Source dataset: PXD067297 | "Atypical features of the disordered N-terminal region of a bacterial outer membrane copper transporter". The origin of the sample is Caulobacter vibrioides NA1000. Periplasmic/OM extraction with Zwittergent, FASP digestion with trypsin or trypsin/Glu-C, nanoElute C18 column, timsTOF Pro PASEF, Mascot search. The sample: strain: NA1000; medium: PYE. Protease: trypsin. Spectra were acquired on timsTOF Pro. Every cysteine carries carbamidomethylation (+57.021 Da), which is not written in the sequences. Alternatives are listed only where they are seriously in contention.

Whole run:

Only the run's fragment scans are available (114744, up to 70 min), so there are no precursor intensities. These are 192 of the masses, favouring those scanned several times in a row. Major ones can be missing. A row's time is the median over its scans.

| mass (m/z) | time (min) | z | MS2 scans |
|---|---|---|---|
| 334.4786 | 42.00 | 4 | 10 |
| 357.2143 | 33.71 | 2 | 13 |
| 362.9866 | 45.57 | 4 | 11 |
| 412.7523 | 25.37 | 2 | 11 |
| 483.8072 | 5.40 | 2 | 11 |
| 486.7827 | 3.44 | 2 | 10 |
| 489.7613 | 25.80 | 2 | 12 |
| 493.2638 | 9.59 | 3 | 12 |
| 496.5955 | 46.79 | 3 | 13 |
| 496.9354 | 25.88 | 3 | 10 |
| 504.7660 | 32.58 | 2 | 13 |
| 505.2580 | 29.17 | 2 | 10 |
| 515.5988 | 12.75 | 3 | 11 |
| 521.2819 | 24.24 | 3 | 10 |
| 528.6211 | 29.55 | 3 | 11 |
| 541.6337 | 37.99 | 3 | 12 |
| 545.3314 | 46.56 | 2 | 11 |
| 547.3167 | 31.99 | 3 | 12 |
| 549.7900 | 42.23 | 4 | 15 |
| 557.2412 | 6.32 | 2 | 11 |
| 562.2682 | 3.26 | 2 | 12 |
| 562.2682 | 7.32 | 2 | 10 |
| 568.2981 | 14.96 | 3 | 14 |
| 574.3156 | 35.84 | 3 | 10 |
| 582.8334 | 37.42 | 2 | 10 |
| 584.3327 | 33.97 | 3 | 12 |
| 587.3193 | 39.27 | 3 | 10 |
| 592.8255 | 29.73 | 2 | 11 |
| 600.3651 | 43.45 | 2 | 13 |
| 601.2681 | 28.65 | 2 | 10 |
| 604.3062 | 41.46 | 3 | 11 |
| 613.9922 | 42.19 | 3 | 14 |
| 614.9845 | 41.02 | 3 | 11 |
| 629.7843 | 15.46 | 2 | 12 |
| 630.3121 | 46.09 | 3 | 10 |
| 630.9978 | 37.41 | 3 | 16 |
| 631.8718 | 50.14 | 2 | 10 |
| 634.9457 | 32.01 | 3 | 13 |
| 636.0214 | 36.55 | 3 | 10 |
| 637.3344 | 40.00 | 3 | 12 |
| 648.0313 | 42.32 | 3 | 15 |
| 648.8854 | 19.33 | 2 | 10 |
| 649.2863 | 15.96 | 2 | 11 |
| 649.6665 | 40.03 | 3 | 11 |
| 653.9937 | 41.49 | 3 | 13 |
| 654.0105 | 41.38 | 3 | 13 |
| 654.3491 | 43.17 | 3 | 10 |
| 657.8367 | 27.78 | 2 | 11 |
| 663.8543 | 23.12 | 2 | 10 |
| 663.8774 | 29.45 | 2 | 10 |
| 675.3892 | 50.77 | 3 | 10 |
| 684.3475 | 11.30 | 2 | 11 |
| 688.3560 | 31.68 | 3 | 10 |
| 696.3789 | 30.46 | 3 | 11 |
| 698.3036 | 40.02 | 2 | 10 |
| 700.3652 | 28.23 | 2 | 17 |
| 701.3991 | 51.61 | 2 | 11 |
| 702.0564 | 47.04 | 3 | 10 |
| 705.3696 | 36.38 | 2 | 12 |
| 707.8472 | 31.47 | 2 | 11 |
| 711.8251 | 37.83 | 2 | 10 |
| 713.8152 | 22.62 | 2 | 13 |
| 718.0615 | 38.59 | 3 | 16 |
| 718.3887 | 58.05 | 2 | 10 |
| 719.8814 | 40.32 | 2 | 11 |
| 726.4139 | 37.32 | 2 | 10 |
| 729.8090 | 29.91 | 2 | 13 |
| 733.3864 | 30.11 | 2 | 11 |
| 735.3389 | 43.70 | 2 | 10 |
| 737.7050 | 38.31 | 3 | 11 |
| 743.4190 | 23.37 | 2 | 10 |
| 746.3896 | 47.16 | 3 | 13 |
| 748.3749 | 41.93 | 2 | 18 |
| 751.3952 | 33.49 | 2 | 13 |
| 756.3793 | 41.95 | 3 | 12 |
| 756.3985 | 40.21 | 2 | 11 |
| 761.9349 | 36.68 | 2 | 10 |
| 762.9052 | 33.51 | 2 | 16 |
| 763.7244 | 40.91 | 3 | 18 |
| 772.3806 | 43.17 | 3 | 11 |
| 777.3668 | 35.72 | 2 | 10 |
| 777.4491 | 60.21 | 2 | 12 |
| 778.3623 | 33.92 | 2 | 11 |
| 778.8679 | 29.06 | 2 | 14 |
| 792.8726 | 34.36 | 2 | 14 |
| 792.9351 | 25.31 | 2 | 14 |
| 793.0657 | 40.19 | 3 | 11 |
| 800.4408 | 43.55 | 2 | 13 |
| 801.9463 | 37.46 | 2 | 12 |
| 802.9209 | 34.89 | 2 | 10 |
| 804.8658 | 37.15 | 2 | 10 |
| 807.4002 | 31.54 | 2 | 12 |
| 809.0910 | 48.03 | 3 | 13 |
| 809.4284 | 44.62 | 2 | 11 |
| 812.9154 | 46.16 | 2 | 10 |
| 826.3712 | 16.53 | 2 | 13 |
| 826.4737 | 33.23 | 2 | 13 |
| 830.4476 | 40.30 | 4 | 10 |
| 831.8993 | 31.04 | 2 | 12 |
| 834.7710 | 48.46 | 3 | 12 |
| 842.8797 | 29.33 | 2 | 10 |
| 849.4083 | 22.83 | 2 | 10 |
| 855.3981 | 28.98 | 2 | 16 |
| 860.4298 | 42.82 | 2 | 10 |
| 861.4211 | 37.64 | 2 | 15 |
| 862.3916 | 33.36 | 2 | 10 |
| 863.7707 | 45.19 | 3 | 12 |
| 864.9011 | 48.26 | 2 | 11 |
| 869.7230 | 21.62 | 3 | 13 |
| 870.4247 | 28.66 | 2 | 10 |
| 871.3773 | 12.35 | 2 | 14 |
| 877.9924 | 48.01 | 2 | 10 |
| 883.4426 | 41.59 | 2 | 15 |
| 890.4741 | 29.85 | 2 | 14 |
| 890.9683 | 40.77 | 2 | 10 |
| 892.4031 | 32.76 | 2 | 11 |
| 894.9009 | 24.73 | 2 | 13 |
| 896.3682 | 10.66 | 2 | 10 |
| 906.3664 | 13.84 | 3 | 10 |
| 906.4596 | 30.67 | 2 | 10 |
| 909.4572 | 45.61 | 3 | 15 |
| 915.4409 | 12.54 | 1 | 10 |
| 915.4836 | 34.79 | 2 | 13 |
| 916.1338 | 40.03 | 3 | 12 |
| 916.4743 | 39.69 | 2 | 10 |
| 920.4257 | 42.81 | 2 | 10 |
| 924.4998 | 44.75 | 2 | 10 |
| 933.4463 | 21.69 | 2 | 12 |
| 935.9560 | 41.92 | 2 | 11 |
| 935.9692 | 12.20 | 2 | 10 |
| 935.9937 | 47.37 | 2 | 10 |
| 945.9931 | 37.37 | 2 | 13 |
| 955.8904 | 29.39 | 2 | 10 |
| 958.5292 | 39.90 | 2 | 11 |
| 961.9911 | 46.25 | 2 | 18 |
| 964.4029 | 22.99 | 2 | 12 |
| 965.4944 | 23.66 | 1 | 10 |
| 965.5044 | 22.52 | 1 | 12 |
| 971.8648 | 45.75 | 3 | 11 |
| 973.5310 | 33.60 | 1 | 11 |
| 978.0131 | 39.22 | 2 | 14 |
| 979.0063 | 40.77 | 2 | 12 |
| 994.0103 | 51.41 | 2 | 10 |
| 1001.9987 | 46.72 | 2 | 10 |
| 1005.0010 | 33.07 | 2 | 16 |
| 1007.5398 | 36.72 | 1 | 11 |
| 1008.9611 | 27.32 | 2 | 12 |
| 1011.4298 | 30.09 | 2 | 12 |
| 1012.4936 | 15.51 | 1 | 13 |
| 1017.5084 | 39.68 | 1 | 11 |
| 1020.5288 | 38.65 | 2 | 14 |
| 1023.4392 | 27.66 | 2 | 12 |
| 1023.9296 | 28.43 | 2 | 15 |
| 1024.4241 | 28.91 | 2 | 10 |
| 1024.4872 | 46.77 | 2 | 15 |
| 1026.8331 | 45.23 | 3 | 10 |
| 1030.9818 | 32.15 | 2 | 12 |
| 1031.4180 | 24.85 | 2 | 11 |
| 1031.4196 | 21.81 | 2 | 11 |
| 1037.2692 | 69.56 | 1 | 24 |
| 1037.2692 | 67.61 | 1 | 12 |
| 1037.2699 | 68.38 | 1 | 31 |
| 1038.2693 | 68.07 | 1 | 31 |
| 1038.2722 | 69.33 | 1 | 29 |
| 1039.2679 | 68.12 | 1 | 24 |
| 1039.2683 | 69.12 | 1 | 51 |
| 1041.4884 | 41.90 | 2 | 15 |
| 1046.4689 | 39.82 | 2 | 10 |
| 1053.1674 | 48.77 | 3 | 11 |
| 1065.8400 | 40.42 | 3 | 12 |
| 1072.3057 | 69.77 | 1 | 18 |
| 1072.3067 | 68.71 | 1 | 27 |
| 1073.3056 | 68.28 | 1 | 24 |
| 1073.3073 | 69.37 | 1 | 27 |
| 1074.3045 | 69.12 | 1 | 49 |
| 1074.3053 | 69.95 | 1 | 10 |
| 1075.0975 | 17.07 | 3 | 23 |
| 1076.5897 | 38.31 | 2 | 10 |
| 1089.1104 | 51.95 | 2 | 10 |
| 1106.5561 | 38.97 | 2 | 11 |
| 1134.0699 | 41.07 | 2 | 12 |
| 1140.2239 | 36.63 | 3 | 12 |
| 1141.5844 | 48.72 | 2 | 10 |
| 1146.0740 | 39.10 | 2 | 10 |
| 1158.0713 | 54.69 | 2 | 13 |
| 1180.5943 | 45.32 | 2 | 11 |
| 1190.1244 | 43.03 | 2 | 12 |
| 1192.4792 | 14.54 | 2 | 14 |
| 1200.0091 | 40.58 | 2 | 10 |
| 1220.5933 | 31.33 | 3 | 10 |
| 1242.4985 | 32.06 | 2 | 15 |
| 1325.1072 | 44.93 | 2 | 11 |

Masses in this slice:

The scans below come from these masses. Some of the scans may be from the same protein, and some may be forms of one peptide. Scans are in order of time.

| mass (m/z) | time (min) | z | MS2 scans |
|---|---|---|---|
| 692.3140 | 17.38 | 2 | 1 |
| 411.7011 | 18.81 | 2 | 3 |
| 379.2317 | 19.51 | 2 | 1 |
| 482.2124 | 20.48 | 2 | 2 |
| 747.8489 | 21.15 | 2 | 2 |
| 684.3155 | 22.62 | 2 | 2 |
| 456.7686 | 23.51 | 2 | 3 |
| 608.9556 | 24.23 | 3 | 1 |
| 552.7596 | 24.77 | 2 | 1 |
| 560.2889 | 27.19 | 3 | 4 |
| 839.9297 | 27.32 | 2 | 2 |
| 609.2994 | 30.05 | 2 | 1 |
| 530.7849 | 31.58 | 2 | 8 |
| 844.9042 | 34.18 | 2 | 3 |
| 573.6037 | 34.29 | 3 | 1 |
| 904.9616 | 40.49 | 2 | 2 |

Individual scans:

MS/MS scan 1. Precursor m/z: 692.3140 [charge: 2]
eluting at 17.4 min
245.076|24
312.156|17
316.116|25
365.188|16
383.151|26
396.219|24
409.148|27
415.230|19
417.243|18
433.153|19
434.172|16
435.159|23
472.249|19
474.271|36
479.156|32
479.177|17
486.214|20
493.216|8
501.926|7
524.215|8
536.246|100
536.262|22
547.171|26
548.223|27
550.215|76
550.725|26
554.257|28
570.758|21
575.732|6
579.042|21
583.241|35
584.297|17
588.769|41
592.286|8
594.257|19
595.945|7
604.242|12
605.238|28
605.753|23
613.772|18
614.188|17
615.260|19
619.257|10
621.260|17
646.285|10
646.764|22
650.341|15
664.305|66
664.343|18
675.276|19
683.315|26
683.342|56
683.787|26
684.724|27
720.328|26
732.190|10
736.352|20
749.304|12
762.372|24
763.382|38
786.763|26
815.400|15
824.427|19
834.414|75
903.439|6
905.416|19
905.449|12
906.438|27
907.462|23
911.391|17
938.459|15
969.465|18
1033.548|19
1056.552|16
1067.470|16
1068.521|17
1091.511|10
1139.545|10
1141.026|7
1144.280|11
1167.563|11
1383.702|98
Ranked matches:
  EDAYAAVQGNAM[Oxidation]K, probability 95%
Fragment ions:
245.076,b2
316.116,b3
365.188,y3
415.230,y4-CH4SO
472.249,y5-CH4SO
479.177,b4
536.246,y5
550.215,b5
621.260,b6
664.305,y6
683.315,precursor-H2O++
683.787,precursor-NH3++
720.328,b7
763.382,y7
834.414,y8
905.416,b9
905.449,y9
1068.521,y10
1139.545,y11

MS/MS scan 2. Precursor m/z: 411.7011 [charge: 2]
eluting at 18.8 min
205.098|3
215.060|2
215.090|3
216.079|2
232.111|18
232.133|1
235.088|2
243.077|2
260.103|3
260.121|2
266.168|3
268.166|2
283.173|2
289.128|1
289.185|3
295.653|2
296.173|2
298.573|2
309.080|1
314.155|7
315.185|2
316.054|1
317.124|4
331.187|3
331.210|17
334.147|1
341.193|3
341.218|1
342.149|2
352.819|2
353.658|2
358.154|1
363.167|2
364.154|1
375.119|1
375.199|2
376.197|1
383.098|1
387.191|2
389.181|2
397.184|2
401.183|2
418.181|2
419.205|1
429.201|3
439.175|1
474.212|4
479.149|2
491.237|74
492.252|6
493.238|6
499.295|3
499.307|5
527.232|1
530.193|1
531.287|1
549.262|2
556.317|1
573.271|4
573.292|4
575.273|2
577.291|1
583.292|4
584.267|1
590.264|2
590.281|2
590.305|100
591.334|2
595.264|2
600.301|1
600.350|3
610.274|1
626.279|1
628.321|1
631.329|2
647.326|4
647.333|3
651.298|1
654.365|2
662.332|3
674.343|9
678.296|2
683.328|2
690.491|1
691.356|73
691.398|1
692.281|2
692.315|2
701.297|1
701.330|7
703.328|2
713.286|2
Ranked matches:
  MTVCVGR, probability 95%
Fragment ions:
205.098,a2
232.111,int(VC-CO)
260.103,int(VC)
295.653,y5++
314.155,b3-H2O
317.124,int(CVG)
331.210,y3
474.212,y4-NH3
491.237,y4
573.292,y5-NH3
590.305,y5
691.356,y6

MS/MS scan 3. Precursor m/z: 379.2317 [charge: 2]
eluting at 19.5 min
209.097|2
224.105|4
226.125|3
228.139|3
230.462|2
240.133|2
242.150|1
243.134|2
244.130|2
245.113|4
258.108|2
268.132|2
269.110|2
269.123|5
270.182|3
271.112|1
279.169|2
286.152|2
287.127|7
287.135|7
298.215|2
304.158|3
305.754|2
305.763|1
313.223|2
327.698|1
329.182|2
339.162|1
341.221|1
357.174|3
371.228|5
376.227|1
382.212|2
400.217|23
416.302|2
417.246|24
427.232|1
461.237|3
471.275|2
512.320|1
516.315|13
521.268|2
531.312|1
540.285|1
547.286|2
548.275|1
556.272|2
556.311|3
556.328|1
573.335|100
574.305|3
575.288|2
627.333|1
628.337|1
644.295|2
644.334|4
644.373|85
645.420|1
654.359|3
Ranked matches:
  LAGVIER, probability 99%
Fragment ions:
242.150,b3
243.134,int(IE)
270.182,int(GVI)
286.152,y2-H2O
287.135,y2-NH3
313.223,a4
341.221,b4
400.217,y3-NH3
417.246,y3
516.315,y4
556.311,y5-NH3
573.335,y5
644.373,y6

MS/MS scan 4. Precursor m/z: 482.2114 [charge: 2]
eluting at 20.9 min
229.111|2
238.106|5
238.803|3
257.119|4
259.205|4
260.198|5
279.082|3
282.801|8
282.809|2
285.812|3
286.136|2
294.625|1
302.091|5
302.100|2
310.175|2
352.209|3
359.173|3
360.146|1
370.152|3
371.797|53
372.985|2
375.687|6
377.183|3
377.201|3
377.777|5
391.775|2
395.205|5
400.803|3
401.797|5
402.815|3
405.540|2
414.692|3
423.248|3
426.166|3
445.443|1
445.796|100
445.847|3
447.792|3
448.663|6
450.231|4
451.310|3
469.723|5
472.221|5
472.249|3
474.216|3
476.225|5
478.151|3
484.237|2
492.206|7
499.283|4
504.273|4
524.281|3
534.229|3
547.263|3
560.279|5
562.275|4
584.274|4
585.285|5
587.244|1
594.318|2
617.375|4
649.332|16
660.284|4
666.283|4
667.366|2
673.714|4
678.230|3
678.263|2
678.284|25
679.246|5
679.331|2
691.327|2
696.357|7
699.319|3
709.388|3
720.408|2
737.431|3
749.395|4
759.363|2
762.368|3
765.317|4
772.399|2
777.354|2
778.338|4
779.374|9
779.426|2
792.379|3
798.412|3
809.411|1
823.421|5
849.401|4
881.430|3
Ranked matches:
  DAVWDSDR, probability 90%
Fragment ions:
286.136,b3
359.173,y3-H2O
360.146,y3-NH3
377.183,y3
472.221,b4
492.206,y4
587.244,b5
678.284,y5
777.354,y6

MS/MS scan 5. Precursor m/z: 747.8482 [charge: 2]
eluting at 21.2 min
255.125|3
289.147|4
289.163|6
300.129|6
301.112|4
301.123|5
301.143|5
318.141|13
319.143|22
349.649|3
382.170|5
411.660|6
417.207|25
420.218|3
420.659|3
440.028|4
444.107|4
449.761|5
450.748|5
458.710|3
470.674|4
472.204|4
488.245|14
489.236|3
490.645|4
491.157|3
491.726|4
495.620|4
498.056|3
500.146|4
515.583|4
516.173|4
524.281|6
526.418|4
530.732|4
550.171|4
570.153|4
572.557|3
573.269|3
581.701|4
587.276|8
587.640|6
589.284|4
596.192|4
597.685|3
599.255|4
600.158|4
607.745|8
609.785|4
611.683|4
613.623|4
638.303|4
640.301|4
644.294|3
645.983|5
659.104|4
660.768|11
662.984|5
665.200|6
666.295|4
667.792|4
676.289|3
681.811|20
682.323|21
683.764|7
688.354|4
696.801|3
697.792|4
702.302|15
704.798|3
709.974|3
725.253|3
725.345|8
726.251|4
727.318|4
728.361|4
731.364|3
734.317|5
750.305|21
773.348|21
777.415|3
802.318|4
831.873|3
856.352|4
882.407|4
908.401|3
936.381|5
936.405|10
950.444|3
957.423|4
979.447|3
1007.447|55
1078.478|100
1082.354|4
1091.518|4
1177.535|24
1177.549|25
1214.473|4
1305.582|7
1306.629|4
Ranked matches:
  DVSREDAYAAVQGN, probability 99%
Fragment ions:
300.129,y3-H2O
301.112,y3-NH3
318.141,y3
417.207,y4
488.245,y5
530.732,b10-H2O++
587.276,b5
589.284,b11++
644.294,b12-H2O++
681.811,b13++
702.302,b6
773.348,b7
908.401,y9
936.405,b8
979.447,a9
1007.447,b9
1078.478,b10
1177.549,b11
1305.582,b12

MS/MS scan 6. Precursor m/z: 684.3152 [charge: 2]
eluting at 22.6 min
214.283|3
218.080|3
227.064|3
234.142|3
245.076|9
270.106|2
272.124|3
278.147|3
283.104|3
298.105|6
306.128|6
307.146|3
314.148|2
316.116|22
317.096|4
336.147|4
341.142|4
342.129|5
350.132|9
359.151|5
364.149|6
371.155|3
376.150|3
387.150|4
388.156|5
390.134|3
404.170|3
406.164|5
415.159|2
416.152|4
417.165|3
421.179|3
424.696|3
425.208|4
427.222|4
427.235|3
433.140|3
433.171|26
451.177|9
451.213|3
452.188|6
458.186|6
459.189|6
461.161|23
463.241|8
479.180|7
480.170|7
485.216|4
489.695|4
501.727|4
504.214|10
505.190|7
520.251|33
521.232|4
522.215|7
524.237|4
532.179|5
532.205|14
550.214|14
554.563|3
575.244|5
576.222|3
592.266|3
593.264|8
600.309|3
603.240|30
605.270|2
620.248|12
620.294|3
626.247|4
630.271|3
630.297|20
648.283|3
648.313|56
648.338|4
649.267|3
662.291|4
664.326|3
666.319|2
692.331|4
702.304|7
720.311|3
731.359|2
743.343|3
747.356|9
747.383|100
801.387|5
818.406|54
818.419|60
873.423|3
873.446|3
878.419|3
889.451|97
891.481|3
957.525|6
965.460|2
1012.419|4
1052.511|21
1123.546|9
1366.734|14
Against scan 1, this peptide measures about 16.00 Da lighter. Shared peaks include that scan's b2, b3, b4, b5 and b7. Shifted by that mass: that scan's y5 to 520.251, y6 to 648.313, y7 to 747.383, y8 to 818.419, y9 to 889.451.
Ranked matches:
  EDAYAAVQGNAMK, probability 99%
Fragment ions:
227.064,b2-H2O
245.076,b2
298.105,b3-H2O
316.116,b3
350.132,int(DAY)
461.161,b4-H2O
463.241,y4
479.180,b4
520.251,y5
522.215,a5
532.205,b5-H2O
550.214,b5
603.240,b6-H2O
648.313,y6
702.304,b7-H2O
720.311,b7
747.383,y7
801.387,y8-NH3
818.419,y8
889.451,y9
1052.511,y10
1123.546,y11

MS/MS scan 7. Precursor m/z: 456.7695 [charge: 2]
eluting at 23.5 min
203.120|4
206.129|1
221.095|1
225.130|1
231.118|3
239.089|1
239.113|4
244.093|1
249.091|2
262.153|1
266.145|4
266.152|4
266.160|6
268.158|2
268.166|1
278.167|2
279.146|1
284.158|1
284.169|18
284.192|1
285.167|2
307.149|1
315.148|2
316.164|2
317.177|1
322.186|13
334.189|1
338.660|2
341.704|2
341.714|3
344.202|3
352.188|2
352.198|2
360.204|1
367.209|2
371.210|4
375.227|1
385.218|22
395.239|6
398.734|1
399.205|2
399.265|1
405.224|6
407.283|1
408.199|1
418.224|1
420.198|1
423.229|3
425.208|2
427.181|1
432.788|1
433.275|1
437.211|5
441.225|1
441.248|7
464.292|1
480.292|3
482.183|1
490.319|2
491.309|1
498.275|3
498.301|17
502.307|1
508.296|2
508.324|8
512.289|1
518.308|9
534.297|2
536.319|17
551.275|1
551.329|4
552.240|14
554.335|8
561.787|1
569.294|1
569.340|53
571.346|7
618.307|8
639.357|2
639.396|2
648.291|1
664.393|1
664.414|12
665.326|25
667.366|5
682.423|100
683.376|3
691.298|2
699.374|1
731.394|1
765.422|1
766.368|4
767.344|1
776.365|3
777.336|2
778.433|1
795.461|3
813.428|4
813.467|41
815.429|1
Ranked matches:
  VMLALTHK, probability 99%
Fragment ions:
203.120,a2
231.118,b2
239.113,int(TH)
266.160,y2-H2O
284.169,y2
334.189,int(LTH-H2O)
341.714,y6++
344.202,b3
352.198,int(LTH)
367.209,y3-H2O
385.218,y3
480.292,y4-H2O
498.301,y4
551.329,y5-H2O
569.340,y5
664.414,y6-H2O
682.423,y6
795.461,y7-H2O
813.467,y7

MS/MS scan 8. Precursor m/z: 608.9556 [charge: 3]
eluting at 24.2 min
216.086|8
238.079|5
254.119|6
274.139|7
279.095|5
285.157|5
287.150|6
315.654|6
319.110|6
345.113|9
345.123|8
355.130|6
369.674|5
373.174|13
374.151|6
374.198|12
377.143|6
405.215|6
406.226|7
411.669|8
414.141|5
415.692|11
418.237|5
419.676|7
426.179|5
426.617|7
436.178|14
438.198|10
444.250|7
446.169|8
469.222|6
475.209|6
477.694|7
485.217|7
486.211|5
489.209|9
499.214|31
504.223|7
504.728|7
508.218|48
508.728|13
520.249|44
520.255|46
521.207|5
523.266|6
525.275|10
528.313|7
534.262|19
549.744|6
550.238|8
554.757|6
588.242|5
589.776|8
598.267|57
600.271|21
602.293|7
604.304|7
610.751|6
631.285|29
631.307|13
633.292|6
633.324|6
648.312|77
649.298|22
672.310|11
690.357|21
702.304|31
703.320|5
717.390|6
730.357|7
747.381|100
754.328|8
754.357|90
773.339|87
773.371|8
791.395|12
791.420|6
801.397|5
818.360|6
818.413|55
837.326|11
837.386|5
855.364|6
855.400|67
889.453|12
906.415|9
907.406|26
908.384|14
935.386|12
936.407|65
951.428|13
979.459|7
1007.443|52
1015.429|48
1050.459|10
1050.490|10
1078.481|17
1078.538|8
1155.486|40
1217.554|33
Against scan 5, this peptide measures about 330.16 Da heavier. Shared peaks include scan 5's b6, b7, b8, b9 and b10. Moved by the same mass: scan 5's y3 to 648.312 (y6 here), y4 to 747.381 (y7 here), y5 to 818.413 (y8 here).
Ranked matches:
  DVSREDAYAAVQGNAMK, probability 90%
Fragment ions:
274.139,a3
285.157,int(VQG)
374.151,int(GNAM)
374.198,y7++
405.215,int(YAAV)
504.223,b9++
504.728,b9++ M+1
520.255,y5
631.285,y6-NH3
648.312,y6
702.304,b6
730.357,y7-NH3
747.381,y7
773.339,b7
801.397,y8-NH3
818.413,y8
889.453,y9
936.407,b8
1007.443,b9
1050.490,a10
1078.481,b10
Apparently also in the isolation window: TTCTGVEM[Oxidation]FR, charge 2, m/z 609.27; its peaks: y3 469.222, y4 598.267, y6 754.357, y7 855.400, y8 1015.429

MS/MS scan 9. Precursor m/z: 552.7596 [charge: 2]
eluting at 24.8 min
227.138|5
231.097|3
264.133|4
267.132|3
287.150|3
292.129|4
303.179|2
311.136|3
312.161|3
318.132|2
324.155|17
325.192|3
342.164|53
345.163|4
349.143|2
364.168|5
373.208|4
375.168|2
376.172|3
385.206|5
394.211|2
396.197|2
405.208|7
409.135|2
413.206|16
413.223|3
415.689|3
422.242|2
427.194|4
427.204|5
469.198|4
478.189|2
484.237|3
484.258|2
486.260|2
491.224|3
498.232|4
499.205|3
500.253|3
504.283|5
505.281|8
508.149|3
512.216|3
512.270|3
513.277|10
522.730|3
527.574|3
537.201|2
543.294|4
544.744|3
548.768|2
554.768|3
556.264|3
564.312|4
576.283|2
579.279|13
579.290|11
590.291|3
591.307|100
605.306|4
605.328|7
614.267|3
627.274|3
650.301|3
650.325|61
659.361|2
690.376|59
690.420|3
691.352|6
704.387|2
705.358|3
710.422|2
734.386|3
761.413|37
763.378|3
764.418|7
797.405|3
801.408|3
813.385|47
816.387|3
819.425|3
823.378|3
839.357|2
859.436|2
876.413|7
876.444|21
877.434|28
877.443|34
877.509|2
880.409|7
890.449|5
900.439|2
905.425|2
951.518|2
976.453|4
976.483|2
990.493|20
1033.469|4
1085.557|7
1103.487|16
Ranked matches:
  AGYYAEFQR, probability 99%
Fragment ions:
264.133,a3
292.129,b3
303.179,y2
579.290,y4
650.325,y5
813.385,y6
976.453,y7
1033.469,y8

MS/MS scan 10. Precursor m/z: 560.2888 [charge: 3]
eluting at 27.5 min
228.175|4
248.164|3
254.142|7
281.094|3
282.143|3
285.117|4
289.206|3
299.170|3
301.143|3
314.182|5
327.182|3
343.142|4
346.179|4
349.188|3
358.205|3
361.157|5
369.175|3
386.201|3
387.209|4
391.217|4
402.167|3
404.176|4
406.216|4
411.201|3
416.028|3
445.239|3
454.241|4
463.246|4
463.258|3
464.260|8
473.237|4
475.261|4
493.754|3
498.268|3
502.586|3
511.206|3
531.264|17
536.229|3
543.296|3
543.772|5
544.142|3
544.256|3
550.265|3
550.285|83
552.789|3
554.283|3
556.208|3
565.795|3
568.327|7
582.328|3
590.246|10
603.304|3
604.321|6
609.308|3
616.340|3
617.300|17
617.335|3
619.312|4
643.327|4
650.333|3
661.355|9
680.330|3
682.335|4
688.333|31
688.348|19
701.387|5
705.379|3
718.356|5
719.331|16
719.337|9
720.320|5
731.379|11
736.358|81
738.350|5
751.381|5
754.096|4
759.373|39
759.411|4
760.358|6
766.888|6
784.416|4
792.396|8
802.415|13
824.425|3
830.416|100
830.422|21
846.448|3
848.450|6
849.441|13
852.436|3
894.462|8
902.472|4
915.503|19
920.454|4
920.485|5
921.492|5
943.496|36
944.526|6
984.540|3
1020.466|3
Ranked matches:
  YARPEAAAIWSSQTK, probability 99%
Fragment ions:
248.164,y2
358.205,y3-H2O
369.175,int(PEAA)
404.176,int(SSQT)
445.239,y4-H2O
454.241,int(ARPE)
463.246,y4
550.285,y5
554.283,precursor-H2O+++
617.300,b5
643.327,b12-H2O++
688.348,b6
718.356,y6-H2O
719.337,y6-NH3
731.379,a7
736.358,y6
759.373,b7
766.888,b14++
802.415,a8
830.416,b8
849.441,y7
902.472,y8-H2O
915.503,a9
920.485,y8
921.492,y8 M+1
943.496,b9

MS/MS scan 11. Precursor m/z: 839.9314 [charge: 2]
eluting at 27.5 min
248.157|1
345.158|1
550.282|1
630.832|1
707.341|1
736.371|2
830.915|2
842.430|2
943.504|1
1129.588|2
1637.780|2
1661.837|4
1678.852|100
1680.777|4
The same neutral mass as scan 10, at another charge and at about the same time. Recurring here: that scan's b9, y2, y5 and y6.
Ranked matches:
  YARPEAAAIWSSQTK, probability 60%
Fragment ions:
248.157,y2
550.282,y5
707.341,b13-H2O++
736.371,y6
830.915,precursor-H2O++
943.504,b9
1129.588,b10

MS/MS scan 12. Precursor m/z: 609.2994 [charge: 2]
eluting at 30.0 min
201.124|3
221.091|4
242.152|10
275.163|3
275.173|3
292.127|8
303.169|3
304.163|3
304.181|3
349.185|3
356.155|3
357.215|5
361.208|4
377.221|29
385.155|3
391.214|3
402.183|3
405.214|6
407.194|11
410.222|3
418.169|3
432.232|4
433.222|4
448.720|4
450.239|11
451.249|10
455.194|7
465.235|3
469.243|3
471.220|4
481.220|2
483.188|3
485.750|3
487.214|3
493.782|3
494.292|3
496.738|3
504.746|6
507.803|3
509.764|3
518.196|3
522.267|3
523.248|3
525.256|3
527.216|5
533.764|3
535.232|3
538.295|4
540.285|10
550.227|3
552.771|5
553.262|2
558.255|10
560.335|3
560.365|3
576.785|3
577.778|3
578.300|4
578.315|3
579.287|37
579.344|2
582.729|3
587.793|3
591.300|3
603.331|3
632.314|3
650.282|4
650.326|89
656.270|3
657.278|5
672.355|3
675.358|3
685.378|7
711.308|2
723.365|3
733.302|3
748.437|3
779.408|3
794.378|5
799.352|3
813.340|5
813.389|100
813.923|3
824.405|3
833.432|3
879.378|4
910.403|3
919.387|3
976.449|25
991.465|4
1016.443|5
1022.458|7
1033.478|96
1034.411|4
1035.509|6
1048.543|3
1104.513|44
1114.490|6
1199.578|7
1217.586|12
Relative to scan 9, the neutral mass is about 113.08 Da heavier. The peaks in common include scan 9's y4, y5, y6, y7 and y8. Shifted by that mass: scan 9's b3 to 405.214 (b4 here).
Ranked matches:
  LAGYYAEFQR, probability 99%
Fragment ions:
221.091,int(GY)
242.152,b3
292.127,int(AGY)
377.221,a4
405.214,b4
407.194,y6++
432.232,y3-H2O
433.222,y3-NH3
450.239,y3
455.194,int(AGYY)
527.216,int(YYAE)
579.287,y4
632.314,y5-H2O
650.326,y5
813.389,y6
976.449,y7
1016.443,y8-NH3
1033.478,y8
1104.513,y9

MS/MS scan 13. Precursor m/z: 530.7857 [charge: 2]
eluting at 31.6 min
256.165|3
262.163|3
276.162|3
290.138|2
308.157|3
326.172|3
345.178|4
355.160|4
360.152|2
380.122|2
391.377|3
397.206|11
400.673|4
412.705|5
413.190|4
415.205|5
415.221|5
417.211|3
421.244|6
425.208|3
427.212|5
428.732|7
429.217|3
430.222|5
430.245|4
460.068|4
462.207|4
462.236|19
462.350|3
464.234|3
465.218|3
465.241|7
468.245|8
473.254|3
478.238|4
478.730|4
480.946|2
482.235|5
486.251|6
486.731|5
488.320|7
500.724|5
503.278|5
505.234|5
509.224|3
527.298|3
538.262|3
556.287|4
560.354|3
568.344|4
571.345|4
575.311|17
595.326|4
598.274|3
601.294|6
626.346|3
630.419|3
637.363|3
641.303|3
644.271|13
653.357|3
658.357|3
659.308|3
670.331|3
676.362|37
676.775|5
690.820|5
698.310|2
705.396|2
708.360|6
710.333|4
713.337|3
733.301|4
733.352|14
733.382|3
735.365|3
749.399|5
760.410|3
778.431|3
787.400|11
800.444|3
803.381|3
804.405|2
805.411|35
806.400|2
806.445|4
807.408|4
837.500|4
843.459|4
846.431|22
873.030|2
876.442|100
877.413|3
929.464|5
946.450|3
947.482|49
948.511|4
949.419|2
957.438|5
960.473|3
Ranked matches:
  LAAETIWEK, probability 99%
Fragment ions:
256.165,b3
415.221,int(AETI)
430.222,y7-NH3++
462.236,y3
465.241,y8-H2O++
468.245,b5-H2O
486.251,b5
575.311,y4
658.357,y5-H2O
676.362,y5
787.400,y6-H2O
805.411,y6
876.442,y7
929.464,y8-H2O
947.482,y8

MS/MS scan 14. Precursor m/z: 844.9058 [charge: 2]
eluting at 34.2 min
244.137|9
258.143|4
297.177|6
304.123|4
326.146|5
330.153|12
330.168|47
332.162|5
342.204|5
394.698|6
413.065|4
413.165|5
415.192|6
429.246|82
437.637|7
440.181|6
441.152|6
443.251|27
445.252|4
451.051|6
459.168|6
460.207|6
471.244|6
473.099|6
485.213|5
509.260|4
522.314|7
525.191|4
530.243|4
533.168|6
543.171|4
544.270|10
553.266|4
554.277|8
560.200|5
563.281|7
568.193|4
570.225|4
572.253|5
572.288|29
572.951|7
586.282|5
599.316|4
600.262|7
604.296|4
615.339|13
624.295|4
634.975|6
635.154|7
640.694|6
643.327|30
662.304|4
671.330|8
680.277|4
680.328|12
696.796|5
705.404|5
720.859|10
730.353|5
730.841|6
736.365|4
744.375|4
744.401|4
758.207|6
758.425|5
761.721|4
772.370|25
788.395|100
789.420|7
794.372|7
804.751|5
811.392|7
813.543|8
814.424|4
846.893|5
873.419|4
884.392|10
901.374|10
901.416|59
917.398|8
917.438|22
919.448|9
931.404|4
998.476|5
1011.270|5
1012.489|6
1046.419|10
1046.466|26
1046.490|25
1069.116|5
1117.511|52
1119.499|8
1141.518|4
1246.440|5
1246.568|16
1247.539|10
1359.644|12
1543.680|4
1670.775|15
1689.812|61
Ranked matches:
  TEVLEAEEPFDPGQK, probability 99%
Fragment ions:
258.143,y2-NH3
330.168,b3
342.204,int(EVL)
394.698,y7++
429.246,y4
443.251,b4
471.244,int(EVLE)
544.270,y5
554.277,b5-H2O
572.288,b5
615.339,a6
643.327,b6
671.330,y12-H2O++
680.328,y12++
720.859,y13-H2O++
744.375,a7
772.370,b7
788.395,y7
794.372,y14++
873.419,a8
901.416,b8
917.438,y8
998.476,b9
1046.490,y9
1117.511,y10
1246.568,y11
1359.644,y12

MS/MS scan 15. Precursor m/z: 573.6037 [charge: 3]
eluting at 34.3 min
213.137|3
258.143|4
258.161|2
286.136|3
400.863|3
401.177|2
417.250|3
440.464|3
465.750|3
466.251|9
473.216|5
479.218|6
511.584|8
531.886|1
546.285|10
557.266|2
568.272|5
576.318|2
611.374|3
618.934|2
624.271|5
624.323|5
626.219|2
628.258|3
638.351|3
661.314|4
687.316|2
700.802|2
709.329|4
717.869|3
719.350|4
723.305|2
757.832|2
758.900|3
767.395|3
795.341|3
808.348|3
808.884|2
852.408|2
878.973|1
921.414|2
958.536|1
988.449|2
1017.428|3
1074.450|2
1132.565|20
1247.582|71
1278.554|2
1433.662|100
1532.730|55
Compared with scan 4, this peptide measures about 755.38 Da heavier. Recurring here: that scan's b3. Shifted by that mass: scan 4's y3 to 1132.565 (y9 here), y4 to 1247.582 (y10 here), y5 to 1433.662 (y11 here), y6 to 1532.730 (y12 here).
Ranked matches:
  DAVWDSDRIDEIER, probability 99%
Fragment ions:
258.143,a3
286.136,b3
417.250,y3
465.750,y7++
511.584,y12+++
546.285,y4
661.314,y5
1132.565,y9
1247.582,y10
1433.662,y11
1532.730,y12

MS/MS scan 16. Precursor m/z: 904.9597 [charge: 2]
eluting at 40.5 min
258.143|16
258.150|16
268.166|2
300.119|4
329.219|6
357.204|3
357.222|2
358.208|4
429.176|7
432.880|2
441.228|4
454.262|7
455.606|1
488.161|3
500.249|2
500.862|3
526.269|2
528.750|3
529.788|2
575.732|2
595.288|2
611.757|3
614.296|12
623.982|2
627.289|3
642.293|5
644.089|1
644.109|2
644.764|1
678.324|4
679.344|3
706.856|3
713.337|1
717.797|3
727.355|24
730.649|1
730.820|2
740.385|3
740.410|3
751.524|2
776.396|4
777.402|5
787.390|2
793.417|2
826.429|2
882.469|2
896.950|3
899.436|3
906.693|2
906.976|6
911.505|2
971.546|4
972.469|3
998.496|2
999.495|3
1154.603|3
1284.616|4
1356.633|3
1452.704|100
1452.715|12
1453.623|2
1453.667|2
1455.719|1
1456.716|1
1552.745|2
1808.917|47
Ranked matches:
  SAVVPAMENVALWHER, probability 99%
Fragment ions:
258.143,b3
268.166,int(VPA)
441.228,y3
454.262,b5
627.289,y4
642.293,int(PAMENV)
678.324,y11++
740.385,y5
776.396,y13++
793.417,y6-H2O
899.436,b9
998.496,b10
1284.616,y10
1452.704,y12
1808.917,precursor

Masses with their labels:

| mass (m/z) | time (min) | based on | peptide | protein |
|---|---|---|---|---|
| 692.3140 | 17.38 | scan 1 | EDAYAAVQGNAM[Oxidation]K | Adenylosuccinate lyase (A0A0H3CCG5) |
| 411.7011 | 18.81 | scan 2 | MTVCVGR | Adenylosuccinate lyase (A0A0H3CCG5) |
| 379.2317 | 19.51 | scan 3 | LAGVIER | Adenylosuccinate lyase (A0A0H3CCG5) |
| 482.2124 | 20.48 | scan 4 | DAVWDSDR | Adenylosuccinate lyase (A0A0H3CCG5) |
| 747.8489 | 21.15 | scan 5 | DVSREDAYAAVQGN | Adenylosuccinate lyase (A0A0H3CCG5) |
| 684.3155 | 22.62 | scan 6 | EDAYAAVQGNAMK | Adenylosuccinate lyase (A0A0H3CCG5) |
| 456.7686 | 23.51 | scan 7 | VMLALTHK | Adenylosuccinate lyase (A0A0H3CCG5) |
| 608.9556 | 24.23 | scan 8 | DVSREDAYAAVQGNAMK | Adenylosuccinate lyase (A0A0H3CCG5) |
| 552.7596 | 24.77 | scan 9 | AGYYAEFQR | Adenylosuccinate lyase (A0A0H3CCG5) |
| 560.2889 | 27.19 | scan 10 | YARPEAAAIWSSQTK | Adenylosuccinate lyase (A0A0H3CCG5) |
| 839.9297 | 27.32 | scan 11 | YARPEAAAIWSSQTK (uncertain) | Adenylosuccinate lyase (A0A0H3CCG5), if the peptide is right |
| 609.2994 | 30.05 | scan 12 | LAGYYAEFQR | Adenylosuccinate lyase (A0A0H3CCG5) |
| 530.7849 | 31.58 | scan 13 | LAAETIWEK | Adenylosuccinate lyase (A0A0H3CCG5) |
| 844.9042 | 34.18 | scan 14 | TEVLEAEEPFDPGQK | Adenylosuccinate lyase (A0A0H3CCG5) |
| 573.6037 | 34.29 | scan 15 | DAVWDSDRIDEIER | Adenylosuccinate lyase (A0A0H3CCG5) |
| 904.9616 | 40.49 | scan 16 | SAVVPAMENVALWHER | Adenylosuccinate lyase (A0A0H3CCG5) |

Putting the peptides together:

- Scans 1, 2, 3, 4, 5, 6, 7, 8, 9, 10, 12, 13, 14, 15 and 16: 14 peptides of Adenylosuccinate lyase (CCNA_02572, A0A0H3CCG5). These scans cover residues 5-19, 43-51, 54-67, 136-142, 157-166, 249-263, 289-304, 330-336 and 360-384 of its 436 residues. Scan 11 may belong here too.